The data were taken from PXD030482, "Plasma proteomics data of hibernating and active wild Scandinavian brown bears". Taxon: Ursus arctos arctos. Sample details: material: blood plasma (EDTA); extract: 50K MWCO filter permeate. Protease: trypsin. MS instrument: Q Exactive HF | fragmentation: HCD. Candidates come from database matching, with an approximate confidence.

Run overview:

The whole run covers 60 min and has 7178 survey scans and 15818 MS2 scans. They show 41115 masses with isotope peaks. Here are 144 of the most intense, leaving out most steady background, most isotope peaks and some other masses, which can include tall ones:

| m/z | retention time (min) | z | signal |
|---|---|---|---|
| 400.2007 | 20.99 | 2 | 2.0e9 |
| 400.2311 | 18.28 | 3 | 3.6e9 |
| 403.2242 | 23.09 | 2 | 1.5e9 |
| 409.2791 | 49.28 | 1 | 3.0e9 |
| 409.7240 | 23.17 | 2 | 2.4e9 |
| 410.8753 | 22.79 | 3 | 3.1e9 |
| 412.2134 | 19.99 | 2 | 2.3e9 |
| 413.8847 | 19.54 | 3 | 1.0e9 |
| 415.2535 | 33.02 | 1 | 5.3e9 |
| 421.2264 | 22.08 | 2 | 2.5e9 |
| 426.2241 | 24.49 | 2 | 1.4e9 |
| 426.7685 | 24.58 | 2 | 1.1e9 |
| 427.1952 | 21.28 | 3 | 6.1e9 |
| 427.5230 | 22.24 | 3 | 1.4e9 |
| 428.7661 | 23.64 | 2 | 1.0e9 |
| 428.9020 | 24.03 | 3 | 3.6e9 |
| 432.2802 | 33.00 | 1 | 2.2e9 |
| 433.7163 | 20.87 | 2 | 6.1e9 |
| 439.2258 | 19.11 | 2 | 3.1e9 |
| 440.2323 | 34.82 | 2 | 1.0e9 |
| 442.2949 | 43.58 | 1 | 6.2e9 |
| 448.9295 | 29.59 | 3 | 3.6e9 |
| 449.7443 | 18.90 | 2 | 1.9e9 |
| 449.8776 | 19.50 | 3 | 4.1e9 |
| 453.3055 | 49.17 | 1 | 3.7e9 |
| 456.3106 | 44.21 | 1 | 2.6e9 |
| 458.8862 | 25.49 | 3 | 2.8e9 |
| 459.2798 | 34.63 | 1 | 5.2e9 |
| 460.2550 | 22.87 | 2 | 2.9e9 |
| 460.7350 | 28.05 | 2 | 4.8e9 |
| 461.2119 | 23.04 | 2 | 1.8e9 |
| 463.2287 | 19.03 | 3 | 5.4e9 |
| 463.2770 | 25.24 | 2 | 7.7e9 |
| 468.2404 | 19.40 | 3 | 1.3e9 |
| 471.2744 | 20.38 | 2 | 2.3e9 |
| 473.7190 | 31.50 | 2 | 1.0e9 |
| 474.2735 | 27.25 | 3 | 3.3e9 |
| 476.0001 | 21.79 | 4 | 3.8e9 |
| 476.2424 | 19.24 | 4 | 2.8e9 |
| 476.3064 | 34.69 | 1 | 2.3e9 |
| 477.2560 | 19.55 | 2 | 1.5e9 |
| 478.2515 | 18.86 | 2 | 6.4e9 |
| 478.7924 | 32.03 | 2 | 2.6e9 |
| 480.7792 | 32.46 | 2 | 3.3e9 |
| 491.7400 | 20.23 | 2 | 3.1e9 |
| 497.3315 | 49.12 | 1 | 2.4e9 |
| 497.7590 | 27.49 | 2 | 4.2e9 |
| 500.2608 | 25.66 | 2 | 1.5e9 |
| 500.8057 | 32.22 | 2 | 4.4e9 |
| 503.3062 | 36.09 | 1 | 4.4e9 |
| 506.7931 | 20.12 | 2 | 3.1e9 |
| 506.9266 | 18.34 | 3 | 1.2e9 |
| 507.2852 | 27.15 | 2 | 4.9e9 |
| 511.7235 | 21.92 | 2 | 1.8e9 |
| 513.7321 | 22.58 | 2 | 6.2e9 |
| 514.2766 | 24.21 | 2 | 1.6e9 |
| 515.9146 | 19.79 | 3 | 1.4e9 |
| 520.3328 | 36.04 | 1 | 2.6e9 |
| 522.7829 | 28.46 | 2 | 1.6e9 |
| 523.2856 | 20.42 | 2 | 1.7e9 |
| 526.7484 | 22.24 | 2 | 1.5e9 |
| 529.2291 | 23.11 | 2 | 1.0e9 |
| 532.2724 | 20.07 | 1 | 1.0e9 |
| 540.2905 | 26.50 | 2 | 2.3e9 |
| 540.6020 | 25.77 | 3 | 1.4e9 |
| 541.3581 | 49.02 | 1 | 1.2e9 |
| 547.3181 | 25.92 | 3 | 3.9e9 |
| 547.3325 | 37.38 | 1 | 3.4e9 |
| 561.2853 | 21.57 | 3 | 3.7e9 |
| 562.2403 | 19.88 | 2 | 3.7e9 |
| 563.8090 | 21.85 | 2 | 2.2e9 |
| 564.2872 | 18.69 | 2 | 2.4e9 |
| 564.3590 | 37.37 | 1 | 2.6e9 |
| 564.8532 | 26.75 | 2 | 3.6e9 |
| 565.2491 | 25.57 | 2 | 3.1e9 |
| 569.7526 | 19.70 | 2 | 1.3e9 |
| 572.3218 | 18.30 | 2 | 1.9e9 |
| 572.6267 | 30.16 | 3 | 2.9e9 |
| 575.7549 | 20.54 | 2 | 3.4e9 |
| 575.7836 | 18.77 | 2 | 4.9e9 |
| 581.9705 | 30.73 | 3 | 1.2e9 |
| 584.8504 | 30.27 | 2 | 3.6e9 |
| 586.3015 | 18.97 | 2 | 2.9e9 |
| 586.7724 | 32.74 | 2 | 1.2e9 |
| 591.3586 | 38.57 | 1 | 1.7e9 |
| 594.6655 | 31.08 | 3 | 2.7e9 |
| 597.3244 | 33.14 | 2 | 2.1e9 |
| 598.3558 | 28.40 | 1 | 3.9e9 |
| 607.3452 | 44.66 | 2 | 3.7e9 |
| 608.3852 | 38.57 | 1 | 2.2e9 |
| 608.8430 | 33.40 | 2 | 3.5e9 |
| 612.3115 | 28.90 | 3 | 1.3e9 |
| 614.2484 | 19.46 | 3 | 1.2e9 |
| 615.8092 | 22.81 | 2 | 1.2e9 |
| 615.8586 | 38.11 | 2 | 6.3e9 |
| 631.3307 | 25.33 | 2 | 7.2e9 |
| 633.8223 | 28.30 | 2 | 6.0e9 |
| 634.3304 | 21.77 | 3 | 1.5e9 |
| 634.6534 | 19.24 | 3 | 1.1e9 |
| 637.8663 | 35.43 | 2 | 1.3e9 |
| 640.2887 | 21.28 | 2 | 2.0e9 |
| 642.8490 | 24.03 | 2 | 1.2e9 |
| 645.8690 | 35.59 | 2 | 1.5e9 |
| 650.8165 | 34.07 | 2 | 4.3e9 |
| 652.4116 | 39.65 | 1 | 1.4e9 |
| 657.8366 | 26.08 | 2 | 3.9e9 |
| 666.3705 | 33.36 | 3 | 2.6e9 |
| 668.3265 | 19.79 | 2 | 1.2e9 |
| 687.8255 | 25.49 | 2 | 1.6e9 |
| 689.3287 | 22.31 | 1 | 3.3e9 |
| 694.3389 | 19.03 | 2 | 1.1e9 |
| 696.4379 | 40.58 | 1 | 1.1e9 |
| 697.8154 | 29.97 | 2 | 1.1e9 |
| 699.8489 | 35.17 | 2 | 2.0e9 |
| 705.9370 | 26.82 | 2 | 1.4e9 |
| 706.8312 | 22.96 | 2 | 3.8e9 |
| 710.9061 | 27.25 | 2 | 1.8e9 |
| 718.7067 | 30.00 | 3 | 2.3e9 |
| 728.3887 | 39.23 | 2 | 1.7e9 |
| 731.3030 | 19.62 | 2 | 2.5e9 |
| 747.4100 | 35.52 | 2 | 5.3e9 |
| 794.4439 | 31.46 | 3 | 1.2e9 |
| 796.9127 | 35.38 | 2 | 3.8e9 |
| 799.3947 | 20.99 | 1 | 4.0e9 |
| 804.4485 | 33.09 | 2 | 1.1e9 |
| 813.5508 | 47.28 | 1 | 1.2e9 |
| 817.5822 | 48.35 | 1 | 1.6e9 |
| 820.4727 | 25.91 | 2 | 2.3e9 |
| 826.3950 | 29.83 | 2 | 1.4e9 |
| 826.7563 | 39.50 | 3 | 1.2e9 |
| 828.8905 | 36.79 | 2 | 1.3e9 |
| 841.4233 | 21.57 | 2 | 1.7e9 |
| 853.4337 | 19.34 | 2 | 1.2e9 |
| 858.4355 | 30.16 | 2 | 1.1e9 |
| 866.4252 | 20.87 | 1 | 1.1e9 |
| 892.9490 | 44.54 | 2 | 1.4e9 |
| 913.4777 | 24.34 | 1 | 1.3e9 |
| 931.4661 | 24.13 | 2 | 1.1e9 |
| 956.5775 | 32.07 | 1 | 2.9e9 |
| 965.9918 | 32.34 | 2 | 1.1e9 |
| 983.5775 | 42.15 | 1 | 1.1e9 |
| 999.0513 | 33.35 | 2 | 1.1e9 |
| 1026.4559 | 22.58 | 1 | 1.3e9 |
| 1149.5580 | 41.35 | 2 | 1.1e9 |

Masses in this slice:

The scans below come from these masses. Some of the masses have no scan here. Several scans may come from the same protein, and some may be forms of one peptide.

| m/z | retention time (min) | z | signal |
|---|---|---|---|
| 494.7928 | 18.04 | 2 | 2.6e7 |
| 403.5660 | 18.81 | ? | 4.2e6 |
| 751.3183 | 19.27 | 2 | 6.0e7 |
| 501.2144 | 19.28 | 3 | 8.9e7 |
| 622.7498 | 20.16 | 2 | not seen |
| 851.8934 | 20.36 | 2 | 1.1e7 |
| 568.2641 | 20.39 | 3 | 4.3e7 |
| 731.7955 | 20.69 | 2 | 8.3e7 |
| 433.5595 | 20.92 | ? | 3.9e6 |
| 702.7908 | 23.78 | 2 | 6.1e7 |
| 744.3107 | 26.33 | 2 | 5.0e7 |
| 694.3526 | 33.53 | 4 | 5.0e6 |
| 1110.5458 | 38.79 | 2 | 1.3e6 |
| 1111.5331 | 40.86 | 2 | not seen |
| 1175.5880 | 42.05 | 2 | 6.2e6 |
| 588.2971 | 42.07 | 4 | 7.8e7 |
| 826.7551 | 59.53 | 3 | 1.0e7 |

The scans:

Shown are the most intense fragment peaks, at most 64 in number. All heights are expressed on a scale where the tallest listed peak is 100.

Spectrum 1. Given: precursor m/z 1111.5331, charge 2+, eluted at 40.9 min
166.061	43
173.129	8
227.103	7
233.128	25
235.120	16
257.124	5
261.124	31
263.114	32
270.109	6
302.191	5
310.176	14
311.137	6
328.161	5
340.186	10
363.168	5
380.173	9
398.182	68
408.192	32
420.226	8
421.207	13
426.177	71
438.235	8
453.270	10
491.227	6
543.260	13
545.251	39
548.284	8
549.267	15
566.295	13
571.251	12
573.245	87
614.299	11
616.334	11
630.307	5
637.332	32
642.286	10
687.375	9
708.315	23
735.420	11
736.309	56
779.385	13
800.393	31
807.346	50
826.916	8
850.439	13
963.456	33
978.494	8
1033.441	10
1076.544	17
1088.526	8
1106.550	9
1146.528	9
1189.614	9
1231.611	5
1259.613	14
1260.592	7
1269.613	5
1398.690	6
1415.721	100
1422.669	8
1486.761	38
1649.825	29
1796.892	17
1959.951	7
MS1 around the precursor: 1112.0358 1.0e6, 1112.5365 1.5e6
Assignments: y2 = 310.176, y3 = 438.235, y4 = 566.295, y5 = 637.332, y6 = 800.393, y7 = 963.456, y8 = 1076.544, y9 = 1189.614, y11 = 1415.721, y12 = 1486.761, y13 = 1649.825, y14 = 1796.892, y15 = 1959.951, b1 = 166.061, b2 = 263.114, b3 = 426.177, b4 = 573.245, b5 = 736.309, b6 = 807.346, b8 = 1033.441, b9 = 1146.528, b10 = 1259.613, b10++ = 630.307, b11 = 1422.669, y3-H2O = 420.226, y3-NH3 = 421.207, y4-H2O = 548.284, y4-NH3 = 549.267, y11-NH3 = 1398.690, a2 = 235.120, a3 = 398.182, a4 = 545.251, a5 = 708.315, a10 = 1231.611, internal PE = 227.103, internal PY-CO = 233.128, internal QQ = 257.124, internal PY = 261.124, internal YF = 311.137, internal AQQ = 328.161, internal PEL = 340.186, internal YAQ = 363.168, internal PYF = 408.192, internal PELL = 453.270, internal YAQQ = 491.227, internal PYFY = 571.251, internal PELLY = 616.334
Matches: {"[+27.9949]-HPYFYAPELLYYAQQYK": "90%"}
Protein: Albumin (ALB, A0A384C9B0, Ursus maritimus)

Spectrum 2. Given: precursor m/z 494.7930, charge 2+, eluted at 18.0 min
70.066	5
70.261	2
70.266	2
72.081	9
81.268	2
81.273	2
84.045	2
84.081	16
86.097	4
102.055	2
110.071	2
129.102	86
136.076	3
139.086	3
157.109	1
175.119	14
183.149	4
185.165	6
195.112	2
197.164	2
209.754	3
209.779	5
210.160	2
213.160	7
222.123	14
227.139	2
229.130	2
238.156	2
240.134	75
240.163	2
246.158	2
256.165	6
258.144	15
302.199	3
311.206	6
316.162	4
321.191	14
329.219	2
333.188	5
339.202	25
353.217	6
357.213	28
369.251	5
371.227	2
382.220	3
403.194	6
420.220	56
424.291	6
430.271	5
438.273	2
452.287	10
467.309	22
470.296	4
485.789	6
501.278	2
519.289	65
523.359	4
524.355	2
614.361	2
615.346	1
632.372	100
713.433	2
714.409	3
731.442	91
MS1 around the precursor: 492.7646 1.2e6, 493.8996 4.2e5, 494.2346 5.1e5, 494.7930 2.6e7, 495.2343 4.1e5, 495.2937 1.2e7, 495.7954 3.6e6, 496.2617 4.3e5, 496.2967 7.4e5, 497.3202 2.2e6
Assignments: y1 = 175.119, y2 = 246.158, y3 = 333.188, y4 = 420.220, y5 = 519.289, y6 = 632.372, y7 = 731.442, y8++ = 430.271, b2 = 258.144, b3 = 357.213, b4 = 470.296, y1-H2O = 157.109, y2-NH3 = 229.130, y3-NH3 = 316.162, y4-NH3 = 403.194, y5-H2O = 501.278, y6-H2O = 614.361, y6-NH3 = 615.346, y7-H2O = 713.433, y7-NH3 = 714.409, b2-H2O = 240.134, b3-H2O = 339.202, b4-H2O = 452.287, b4-NH3++ = 227.139, a1 = 102.055, a3 = 329.219, precursor-H2O++ = 485.789, internal VL-CO = 185.165, internal VL = 213.160, imm(V) = 72.081, imm(E-H2O) = 84.045, imm(K-NH3) = 84.081, imm(L/I) = 86.097
Matches: {"EKVLVSSAR": "99%"}
Protein: Albumin (ALB, A0A384C9B0, Ursus maritimus)

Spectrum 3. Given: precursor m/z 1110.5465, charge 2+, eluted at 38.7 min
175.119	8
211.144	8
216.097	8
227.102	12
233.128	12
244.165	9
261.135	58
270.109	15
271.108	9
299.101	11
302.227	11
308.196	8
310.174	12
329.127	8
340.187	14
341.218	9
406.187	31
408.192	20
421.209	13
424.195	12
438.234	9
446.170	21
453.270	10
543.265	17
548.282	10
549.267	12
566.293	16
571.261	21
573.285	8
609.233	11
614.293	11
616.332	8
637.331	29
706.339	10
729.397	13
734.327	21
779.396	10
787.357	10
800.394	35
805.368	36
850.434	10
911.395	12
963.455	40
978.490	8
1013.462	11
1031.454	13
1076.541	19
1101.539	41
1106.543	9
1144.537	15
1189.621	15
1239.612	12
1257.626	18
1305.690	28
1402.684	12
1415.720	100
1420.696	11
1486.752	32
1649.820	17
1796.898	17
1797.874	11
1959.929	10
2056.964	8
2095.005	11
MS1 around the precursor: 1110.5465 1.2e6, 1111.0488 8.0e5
Assignments: y2 = 310.174, y3 = 438.234, y4 = 566.293, y5 = 637.331, y6 = 800.394, y7 = 963.455, y8 = 1076.541, y9 = 1189.621, y11 = 1415.720, y12 = 1486.752, y13 = 1649.820, y14 = 1796.898, y15 = 1959.929, b2 = 261.135, b3 = 424.195, b4 = 571.261, b5 = 734.327, b6 = 805.368, b8 = 1031.454, b9 = 1144.537, b10 = 1257.626, b11 = 1420.696, y3-NH3 = 421.209, y4-H2O = 548.282, y4-NH3 = 549.267, b3-H2O = 406.187, b6-H2O = 787.357, b8-H2O = 1013.462, b10-H2O = 1239.612, b11-H2O = 1402.684, a5 = 706.339, precursor-H2O++ = 1101.539, internal PE = 227.102, internal PEL = 340.187, internal PYF = 408.192, internal PELL = 453.270, internal PELLY = 616.332, internal PELLYY = 779.396
Matches: {"[+26.0157]-HPYFYAPELLYYAQQYK": "45%", "something else": "55%"}
Protein: Albumin (ALB, A0A384C9B0, Ursus maritimus), if the peptide is right

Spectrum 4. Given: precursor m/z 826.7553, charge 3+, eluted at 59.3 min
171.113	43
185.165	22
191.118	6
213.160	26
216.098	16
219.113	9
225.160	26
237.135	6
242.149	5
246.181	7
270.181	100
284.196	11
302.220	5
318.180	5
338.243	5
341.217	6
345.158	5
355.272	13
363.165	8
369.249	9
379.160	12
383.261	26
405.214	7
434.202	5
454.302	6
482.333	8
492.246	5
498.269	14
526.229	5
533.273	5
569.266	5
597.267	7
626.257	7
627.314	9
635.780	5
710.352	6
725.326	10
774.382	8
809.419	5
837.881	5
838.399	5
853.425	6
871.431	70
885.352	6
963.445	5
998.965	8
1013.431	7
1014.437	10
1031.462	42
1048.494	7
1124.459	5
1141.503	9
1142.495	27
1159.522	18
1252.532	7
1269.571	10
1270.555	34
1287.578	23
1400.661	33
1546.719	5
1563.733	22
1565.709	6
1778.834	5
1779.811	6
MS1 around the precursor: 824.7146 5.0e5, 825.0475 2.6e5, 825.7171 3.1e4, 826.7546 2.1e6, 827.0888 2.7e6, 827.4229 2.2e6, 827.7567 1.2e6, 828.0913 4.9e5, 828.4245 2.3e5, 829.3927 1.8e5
Assignments: y2 = 246.181, y4 = 498.269, y5 = 627.314, y6 = 774.382, y7 = 871.431, y8 = 1031.462, y9 = 1159.522, y10 = 1287.578, y11 = 1400.661, y12 = 1563.733, y14 = 1778.834, y15++ = 963.445, y16++ = 998.965, y17++ = 1048.494, b2 = 171.113, b3 = 270.181, b4 = 383.261, b5 = 482.333, y7-H2O = 853.425, y8-NH3 = 1014.437, y9-H2O = 1141.503, y9-NH3 = 1142.495, y10-H2O = 1269.571, y10-NH3 = 1270.555, y10-NH3++ = 635.780, y13-NH3++ = 837.881, a4 = 355.272, internal LV-CO = 185.165, internal AF-CO = 191.118, internal LV = 213.160, internal SQ = 216.098, internal AF = 219.113, internal HV = 237.135, internal LQ = 242.149, internal LVA = 284.196, internal VAF = 318.180, internal FSQ-H2O = 345.158, internal FSQ = 363.165, internal SQY = 379.160, internal QYL = 405.214, internal AFSQ = 434.202, internal SQYL = 492.246, internal FSQY = 526.229, internal QYLQ = 533.273, internal PFEDH = 626.257, internal PFEDHV = 725.326
Matches: {"GLVLVAFSQYLQQC[+57.0215]PFEDHVK": "99%"}
Protein: Albumin (ALB, A0A384C9B0, Ursus maritimus)

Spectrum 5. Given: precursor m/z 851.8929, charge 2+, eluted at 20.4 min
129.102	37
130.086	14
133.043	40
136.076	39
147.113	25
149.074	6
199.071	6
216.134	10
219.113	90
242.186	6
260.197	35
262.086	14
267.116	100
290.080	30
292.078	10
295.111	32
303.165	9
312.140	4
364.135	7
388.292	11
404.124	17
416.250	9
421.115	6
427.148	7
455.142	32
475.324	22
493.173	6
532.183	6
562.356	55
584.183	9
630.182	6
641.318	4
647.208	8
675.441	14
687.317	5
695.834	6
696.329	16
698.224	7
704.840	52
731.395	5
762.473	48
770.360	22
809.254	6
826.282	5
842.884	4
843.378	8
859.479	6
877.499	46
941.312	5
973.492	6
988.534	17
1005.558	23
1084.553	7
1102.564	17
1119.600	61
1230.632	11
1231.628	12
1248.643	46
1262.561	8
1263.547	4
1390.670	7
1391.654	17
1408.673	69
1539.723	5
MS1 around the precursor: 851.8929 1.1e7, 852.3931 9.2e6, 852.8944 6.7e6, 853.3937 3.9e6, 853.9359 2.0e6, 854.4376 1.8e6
Assignments: y1 = 147.113, y2 = 260.197, y3 = 388.292, y4 = 475.324, y5 = 562.356, y6 = 675.441, y7 = 762.473, y8 = 877.499, y9 = 1005.558, y10 = 1119.600, y11 = 1248.643, y12 = 1408.673, y12++ = 704.840, y13 = 1539.723, y13++ = 770.360, b2 = 295.111, b3 = 455.142, b4 = 584.183, b5 = 698.224, b6 = 826.282, b7 = 941.312, y1-H2O = 129.102, y1-NH3 = 130.086, y2-H2O = 242.186, y9-NH3 = 988.534, y10-NH3 = 1102.564, y11-H2O = 1230.632, y12-H2O = 1390.670, y12-NH3 = 1391.654, y12-H2O++ = 695.834, y12-NH3++ = 696.329, b6-NH3 = 809.254, a2 = 267.116, a3 = 427.148, precursor-H2O++ = 842.884, precursor-NH3++ = 843.378, internal SK = 216.134, internal C[+57.0215]E-CO = 262.086, internal C[+57.0215]E = 290.080, internal MC[+57.0215] = 292.078, internal SSK = 303.165, internal C[+57.0215]EN = 404.124, internal ISSK = 416.250, internal C[+57.0215]ENQ = 532.183, imm(C(cam)) = 133.043, imm(Y) = 136.076, y11-H2O isotope = 1231.628
Matches: {"YMC[+57.0215]ENQDSISSKLK": "99%"}
Protein: Albumin (ALB, A0A384C9B0, Ursus maritimus)

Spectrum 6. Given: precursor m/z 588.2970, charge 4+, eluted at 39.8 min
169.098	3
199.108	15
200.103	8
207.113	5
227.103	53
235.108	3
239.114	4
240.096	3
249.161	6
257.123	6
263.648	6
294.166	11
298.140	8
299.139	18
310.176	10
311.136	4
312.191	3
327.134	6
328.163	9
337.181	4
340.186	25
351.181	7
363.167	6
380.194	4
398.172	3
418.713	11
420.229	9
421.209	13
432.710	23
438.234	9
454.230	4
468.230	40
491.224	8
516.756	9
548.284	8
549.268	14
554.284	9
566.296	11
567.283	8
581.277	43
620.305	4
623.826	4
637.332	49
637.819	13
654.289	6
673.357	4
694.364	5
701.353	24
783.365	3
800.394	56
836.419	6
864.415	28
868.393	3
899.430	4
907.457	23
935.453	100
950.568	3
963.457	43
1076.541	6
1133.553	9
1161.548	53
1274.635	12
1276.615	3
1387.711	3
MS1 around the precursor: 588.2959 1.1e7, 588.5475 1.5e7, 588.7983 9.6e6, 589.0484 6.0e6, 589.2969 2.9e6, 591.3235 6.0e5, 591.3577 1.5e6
Relative to scan 1, the neutral mass is about 128.11 Da heavier. The peaks in common include that scan's y2, y3, y4, y5, y6, y7 and y8. Shifted by that mass: that scan's b1 to 294.166 (b2 here), b3 to 554.284 (b4 here), b4 to 701.353 (b5 here), b5 to 864.415 (b6 here), b6 to 935.453 (b7 here).
Assignments: y2 = 310.176, y3 = 438.234, y4 = 566.296, y5 = 637.332, y6 = 800.394, y7 = 963.457, y8 = 1076.541, b2 = 294.166, b4 = 554.284, b5 = 701.353, b5++ = 351.181, b6 = 864.415, b6++ = 432.710, b7 = 935.453, b7++ = 468.230, b8++ = 516.756, b9 = 1161.548, b9++ = 581.277, b10 = 1274.635, b10++ = 637.819, b11 = 1387.711, b11++ = 694.364, y3-NH3 = 421.209, y4-H2O = 548.284, y4-NH3 = 549.268, y5-NH3 = 620.305, y6-NH3 = 783.365, a5 = 673.357, a6 = 836.419, a7 = 907.457, a9 = 1133.553, internal AP = 169.098, internal PE-CO = 199.108, internal AQ = 200.103, internal YA-CO = 207.113, internal PE = 227.103, internal YA = 235.108, internal QQ = 257.123, internal APE = 298.140, internal YY-CO = 299.139, internal YY = 327.134, internal AQQ = 328.163, internal PEL = 340.186, internal YAQ = 363.167, internal YYA = 398.172, internal YAQQ = 491.224
Matches: {"RHPYFYAPELLYYAQQYK": "99%"}
Protein: Albumin (ALB, A0A384C9B0, Ursus maritimus)

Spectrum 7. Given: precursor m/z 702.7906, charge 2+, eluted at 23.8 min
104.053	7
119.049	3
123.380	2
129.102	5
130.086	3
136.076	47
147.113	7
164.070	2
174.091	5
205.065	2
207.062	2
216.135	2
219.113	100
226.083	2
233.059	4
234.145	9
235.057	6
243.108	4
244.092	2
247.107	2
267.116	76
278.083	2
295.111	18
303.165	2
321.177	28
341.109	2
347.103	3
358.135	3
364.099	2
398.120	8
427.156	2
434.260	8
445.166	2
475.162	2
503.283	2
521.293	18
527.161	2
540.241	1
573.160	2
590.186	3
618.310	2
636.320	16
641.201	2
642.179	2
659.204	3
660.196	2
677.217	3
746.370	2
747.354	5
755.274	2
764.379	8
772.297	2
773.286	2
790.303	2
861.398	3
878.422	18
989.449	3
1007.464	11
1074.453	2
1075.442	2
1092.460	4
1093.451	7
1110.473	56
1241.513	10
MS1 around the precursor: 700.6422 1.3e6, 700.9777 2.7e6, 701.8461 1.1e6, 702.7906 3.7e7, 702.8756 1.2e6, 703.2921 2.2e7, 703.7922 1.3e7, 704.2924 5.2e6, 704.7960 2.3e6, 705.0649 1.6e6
Against scan 5, the neutral mass is about 298.20 Da lighter. The peaks in common include scan 5's b2 and y1. Shifted by that mass: scan 5's y12 to 1110.473 (y10 here), y13 to 1241.513 (y11 here).
Assignments: y1 = 147.113, y2 = 234.145, y3 = 321.177, y4 = 434.260, y5 = 521.293, y6 = 636.320, y7 = 764.379, y8 = 878.422, y9 = 1007.464, y10 = 1110.473, y11 = 1241.513, b2 = 295.111, b3 = 398.120, b4 = 527.161, b5 = 641.201, y1-H2O = 129.102, y1-NH3 = 130.086, y2-H2O = 216.135, y3-H2O = 303.165, y5-H2O = 503.283, y6-H2O = 618.310, y7-H2O = 746.370, y7-NH3 = 747.354, y8-NH3 = 861.398, y9-H2O = 989.449, y10-H2O = 1092.460, y10-NH3 = 1093.451, a2 = 267.116, internal CE-CO = 205.065, internal MC-CO = 207.062, internal EN-H2O = 226.083, internal CE = 233.059, internal MC = 235.057, internal NQ = 243.108, internal EN = 244.092, internal CEN = 347.103, internal NQD = 358.135, internal MCE = 364.099, internal NQDS = 445.166, internal CENQ = 475.162, imm(M) = 104.053, imm(Y) = 136.076
Matches: {"YMCENQDSISSK": "99%"}
Protein: Albumin (ALB, A0A384C9B0, Ursus maritimus)

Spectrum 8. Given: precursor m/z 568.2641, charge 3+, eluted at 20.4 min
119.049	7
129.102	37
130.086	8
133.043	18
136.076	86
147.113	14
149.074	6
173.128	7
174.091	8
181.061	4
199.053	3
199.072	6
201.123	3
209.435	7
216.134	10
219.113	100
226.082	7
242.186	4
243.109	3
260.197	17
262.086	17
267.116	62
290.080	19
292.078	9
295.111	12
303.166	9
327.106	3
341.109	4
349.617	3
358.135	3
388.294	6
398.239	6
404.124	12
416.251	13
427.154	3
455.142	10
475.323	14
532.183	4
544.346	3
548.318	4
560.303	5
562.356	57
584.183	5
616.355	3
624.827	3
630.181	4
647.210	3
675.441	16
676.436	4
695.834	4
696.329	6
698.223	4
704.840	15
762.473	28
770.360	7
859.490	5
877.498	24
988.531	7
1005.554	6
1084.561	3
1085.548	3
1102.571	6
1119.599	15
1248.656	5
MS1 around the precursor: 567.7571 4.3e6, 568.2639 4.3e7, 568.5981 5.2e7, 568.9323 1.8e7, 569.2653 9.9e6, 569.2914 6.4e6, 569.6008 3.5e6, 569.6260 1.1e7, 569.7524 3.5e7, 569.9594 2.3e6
Same neutral mass as scan 5, at another charge and at about the same time. Recurring here: that scan's y5, y6, y7, y8, y9, y10, y12++ and y13++.
Assignments: y1 = 147.113, y2 = 260.197, y3 = 388.294, y4 = 475.323, y5 = 562.356, y6 = 675.441, y7 = 762.473, y8 = 877.498, y9 = 1005.554, y10 = 1119.599, y10++ = 560.303, y11++ = 624.827, y12++ = 704.840, y13++ = 770.360, b2 = 295.111, b3 = 455.142, b4 = 584.183, b5 = 698.223, y1-H2O = 129.102, y1-NH3 = 130.086, y2-H2O = 242.186, y5-H2O = 544.346, y8-H2O = 859.490, y9-NH3 = 988.531, y10-NH3 = 1102.571, y12-H2O++ = 695.834, y12-NH3++ = 696.329, a2 = 267.116, internal SI-CO = 173.128, internal SI = 201.123, internal SK = 216.134, internal NQ = 243.109, internal C[+57.0215]E-CO = 262.086, internal C[+57.0215]E = 290.080, internal MC[+57.0215] = 292.078, internal SSK = 303.166, internal NQD = 358.135, internal C[+57.0215]EN = 404.124, internal ISSK = 416.251, internal C[+57.0215]ENQ = 532.183, imm(C(cam)) = 133.043, imm(Y) = 136.076
Matches: {"YMC[+57.0215]ENQDSISSKLK": "99%"}
Protein: Albumin (ALB, A0A384C9B0, Ursus maritimus)

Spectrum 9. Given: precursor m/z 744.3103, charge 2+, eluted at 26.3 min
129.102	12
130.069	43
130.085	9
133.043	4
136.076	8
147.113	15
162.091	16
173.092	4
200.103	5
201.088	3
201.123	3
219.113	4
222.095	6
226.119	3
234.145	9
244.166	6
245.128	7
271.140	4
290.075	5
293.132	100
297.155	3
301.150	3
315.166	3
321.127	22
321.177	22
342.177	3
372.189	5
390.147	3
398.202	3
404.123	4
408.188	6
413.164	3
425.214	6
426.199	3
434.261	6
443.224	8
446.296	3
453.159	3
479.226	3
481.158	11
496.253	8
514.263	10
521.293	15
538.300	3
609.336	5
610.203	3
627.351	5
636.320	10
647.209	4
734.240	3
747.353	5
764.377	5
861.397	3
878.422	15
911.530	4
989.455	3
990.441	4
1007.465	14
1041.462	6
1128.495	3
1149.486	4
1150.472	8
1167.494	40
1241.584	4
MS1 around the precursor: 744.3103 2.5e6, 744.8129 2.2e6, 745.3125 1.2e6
Compared with scan 7, the neutral mass is about 83.04 Da heavier. Recurring here: scan 7's y2, y3, y4, y5, y6, y7, y8 and y9. Shifted by that mass: that scan's b3 to 481.158, b4 to 610.203.
Assignments: y1 = 147.113, y2 = 234.145, y3 = 321.177, y4 = 434.261, y5 = 521.293, y6 = 636.320, y7 = 764.377, y8 = 878.422, y9 = 1007.465, y10 = 1167.494, b2 = 321.127, b3 = 481.158, b4 = 610.203, y1-H2O = 129.102, y1-NH3 = 130.085, y7-NH3 = 747.353, y8-NH3 = 861.397, y9-H2O = 989.455, y9-NH3 = 990.441, y10-H2O = 1149.486, y10-NH3 = 1150.472, a1 = 162.091, a2 = 293.132, a3 = 453.159, internal SI = 201.123, internal C[+57.0215]EN = 404.123, imm(C(cam)) = 133.043, imm(Y) = 136.076
Matches: {"[+26.0157]-YMC[+57.0215]ENQDSISSK": "70%", "something else": "30%"}
Protein: Albumin (ALB, A0A384C9B0, Ursus maritimus), if the peptide is right

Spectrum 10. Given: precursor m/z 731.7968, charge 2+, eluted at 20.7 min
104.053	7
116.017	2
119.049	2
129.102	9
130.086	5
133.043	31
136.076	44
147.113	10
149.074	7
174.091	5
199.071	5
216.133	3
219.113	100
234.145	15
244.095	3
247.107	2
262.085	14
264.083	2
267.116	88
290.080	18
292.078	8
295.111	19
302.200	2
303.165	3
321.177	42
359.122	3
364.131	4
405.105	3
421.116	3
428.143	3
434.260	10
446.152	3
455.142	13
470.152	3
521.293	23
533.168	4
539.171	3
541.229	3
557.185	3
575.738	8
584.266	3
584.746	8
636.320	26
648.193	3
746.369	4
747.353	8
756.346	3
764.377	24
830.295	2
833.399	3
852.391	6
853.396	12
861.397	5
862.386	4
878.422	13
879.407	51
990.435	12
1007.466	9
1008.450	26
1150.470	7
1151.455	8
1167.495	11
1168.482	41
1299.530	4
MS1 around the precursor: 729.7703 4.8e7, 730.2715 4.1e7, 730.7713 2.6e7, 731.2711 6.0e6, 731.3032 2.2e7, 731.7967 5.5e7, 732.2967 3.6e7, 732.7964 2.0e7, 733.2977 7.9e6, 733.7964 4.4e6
Against scan 7, this peptide measures about 58.01 Da heavier. The peaks in common include that scan's b2, y1, y2, y3, y4, y5, y6 and y7. Shifted by that mass: scan 7's y10 to 1168.482, y11 to 1299.530.
Assignments: y1 = 147.113, y2 = 234.145, y3 = 321.177, y4 = 434.260, y5 = 521.293, y6 = 636.320, y7 = 764.377, y8 = 879.407, y9 = 1008.450, y10 = 1168.482, y10++ = 584.746, y11 = 1299.530, b2 = 295.111, b3 = 455.142, y1-H2O = 129.102, y1-NH3 = 130.086, y2-H2O = 216.133, y3-H2O = 303.165, y7-H2O = 746.369, y7-NH3 = 747.353, y8-H2O = 861.397, y8-NH3 = 862.386, y9-H2O = 990.435, y10-H2O = 1150.470, y10-NH3 = 1151.455, y10-H2O++ = 575.738, a2 = 267.116, internal N[+0.9840]Q = 244.095, internal C[+57.0215]E-CO = 262.085, internal MC[+57.0215]-CO = 264.083, internal C[+57.0215]E = 290.080, internal MC[+57.0215] = 292.078, internal N[+0.9840]QD = 359.122, internal C[+57.0215]EN[+0.9840] = 405.105, internal N[+0.9840]QDS = 446.152, internal C[+57.0215]EN[+0.9840]Q = 533.168, imm(M) = 104.053, imm(C(cam)) = 133.043, imm(Y) = 136.076
Matches: {"YMC[+57.0215]EN[+0.9840]QDSISSK": "98%"}
Protein: Albumin (ALB, A0A384C9B0, Ursus maritimus)

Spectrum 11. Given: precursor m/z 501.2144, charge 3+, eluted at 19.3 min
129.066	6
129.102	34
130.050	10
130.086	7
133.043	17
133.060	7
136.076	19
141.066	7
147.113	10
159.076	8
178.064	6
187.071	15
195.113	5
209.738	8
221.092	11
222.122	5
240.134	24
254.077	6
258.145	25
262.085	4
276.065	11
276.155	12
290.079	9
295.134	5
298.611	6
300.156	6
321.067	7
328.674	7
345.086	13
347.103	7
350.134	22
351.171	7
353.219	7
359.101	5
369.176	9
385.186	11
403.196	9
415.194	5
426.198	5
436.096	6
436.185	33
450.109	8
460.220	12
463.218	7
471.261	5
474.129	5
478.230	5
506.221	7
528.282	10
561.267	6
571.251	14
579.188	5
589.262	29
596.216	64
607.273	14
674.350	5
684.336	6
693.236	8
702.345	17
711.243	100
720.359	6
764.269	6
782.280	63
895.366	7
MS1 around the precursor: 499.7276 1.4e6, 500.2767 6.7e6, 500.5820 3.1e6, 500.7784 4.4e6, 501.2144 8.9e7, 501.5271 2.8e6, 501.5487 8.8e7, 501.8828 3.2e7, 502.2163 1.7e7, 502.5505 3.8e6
Assignments: y1 = 147.113, y2 = 276.155, y3 = 436.185, y4 = 596.216, y4++ = 298.611, y5 = 711.243, y6 = 782.280, y7 = 895.366, b2 = 258.145, b4 = 478.230, b5 = 607.273, b6 = 720.359, y1-H2O = 129.102, y1-NH3 = 130.086, y4-NH3 = 579.188, y5-H2O = 693.236, y6-H2O = 764.269, b2-H2O = 240.134, b3-H2O = 403.196, b4-H2O = 460.220, b5-H2O = 589.262, b5-H2O++ = 295.134, b6-H2O = 702.345, internal GE-CO = 159.076, internal GE = 187.071, internal YG = 221.092, internal C[+57.0215]E-CO = 262.085, internal DC[+57.0215] = 276.065, internal C[+57.0215]E = 290.079, internal GEL = 300.156, internal C[+57.0215]C[+57.0215] = 321.067, internal ADC[+57.0215] = 347.103, internal YGE = 350.134, internal DC[+57.0215]C[+57.0215] = 436.096, internal C[+57.0215]C[+57.0215]E = 450.109, internal YGEL = 463.218, imm(C(cam)) = 133.043, imm(Y) = 136.076
Matches: {"EKYGELADC[+57.0215]C[+57.0215]EK": "99%"}
Protein: Albumin (ALB, A0A384C9B0, Ursus maritimus)

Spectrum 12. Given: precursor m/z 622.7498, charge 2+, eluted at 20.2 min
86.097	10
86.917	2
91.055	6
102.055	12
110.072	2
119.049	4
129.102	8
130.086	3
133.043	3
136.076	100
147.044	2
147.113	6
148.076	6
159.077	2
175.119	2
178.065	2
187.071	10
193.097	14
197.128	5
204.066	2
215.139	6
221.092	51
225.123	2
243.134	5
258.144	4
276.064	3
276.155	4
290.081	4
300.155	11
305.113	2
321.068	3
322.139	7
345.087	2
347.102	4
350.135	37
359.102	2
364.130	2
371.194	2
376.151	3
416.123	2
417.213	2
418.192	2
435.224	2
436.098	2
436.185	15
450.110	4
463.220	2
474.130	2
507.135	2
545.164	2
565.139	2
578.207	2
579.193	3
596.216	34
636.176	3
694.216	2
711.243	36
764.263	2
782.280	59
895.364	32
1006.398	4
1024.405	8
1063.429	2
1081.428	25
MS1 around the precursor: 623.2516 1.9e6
Compared with scan 11, the neutral mass is about 257.14 Da lighter. Shared peaks include that scan's y1, y2, y3, y4, y5, y6 and y7. Shifted by that mass: that scan's b4 to 221.092 (b2 here), b5 to 350.135 (b3 here), b6 to 463.220 (b4 here).
Assignments: y1 = 147.113, y2 = 276.155, y3 = 436.185, y4 = 596.216, y5 = 711.243, y6 = 782.280, y7 = 895.364, y8 = 1024.405, y9 = 1081.428, b2 = 221.092, b3 = 350.135, b4 = 463.220, y1-H2O = 129.102, y1-NH3 = 130.086, y2-H2O = 258.144, y4-H2O = 578.207, y4-NH3 = 579.193, y5-NH3 = 694.216, y6-H2O = 764.263, y8-H2O = 1006.398, a2 = 193.097, a3 = 322.139, a4 = 435.224, internal GE-CO = 159.077, internal GE = 187.071, internal EL-CO = 215.139, internal EL-H2O = 225.123, internal EL = 243.134, internal DC[+57.0215] = 276.064, internal C[+57.0215]E = 290.081, internal GEL = 300.155, internal C[+57.0215]C[+57.0215] = 321.068, internal ADC[+57.0215] = 347.102, internal GELA = 371.194, internal DC[+57.0215]C[+57.0215] = 436.098, internal C[+57.0215]C[+57.0215]E = 450.110, internal ADC[+57.0215]C[+57.0215] = 507.135, internal DC[+57.0215]C[+57.0215]E = 565.139, imm(L/I) = 86.097, imm(E) = 102.055, imm(C(cam)) = 133.043, imm(Y) = 136.076
Matches: {"YGELADC[+57.0215]C[+57.0215]EK": "99%"}
Protein: Albumin (ALB, A0A384C9B0, Ursus maritimus)

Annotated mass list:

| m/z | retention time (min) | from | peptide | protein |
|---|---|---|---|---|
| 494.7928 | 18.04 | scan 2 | EKVLVSSAR | ALB |
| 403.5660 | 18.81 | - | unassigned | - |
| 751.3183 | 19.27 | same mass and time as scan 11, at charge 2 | EKYGELADC[+57.0215]C[+57.0215]EK | ALB |
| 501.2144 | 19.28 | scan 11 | EKYGELADC[+57.0215]C[+57.0215]EK | ALB |
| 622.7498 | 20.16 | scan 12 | YGELADC[+57.0215]C[+57.0215]EK | ALB |
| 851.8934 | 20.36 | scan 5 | YMC[+57.0215]ENQDSISSKLK | ALB |
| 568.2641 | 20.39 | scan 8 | YMC[+57.0215]ENQDSISSKLK | ALB |
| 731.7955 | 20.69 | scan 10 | YMC[+57.0215]EN[+0.9840]QDSISSK | ALB |
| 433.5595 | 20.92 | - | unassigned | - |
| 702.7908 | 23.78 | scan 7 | YMCENQDSISSK | ALB |
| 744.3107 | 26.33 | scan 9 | [+26.0157]-YMC[+57.0215]ENQDSISSK (uncertain) | ALB, if the peptide is right |
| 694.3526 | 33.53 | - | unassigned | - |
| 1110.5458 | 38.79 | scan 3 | [+26.0157]-HPYFYAPELLYYAQQYK (only a guess) | ALB, if the peptide is right |
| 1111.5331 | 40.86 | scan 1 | [+27.9949]-HPYFYAPELLYYAQQYK | ALB |
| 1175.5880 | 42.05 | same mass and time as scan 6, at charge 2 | RHPYFYAPELLYYAQQYK | ALB |
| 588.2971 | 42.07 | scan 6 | RHPYFYAPELLYYAQQYK | ALB |
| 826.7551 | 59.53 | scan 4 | GLVLVAFSQYLQQC[+57.0215]PFEDHVK | ALB |

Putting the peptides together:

- Scans 1, 2, 4, 5, 6, 7, 8, 10, 11 and 12: 8 peptides of Albumin (ALB, A0A384C9B0, Ursus maritimus). These scans cover residues 45-65, 106-117, 169-186, 211-219 and 287-300 of its 608 residues. Scans 3 and 9 may belong here too.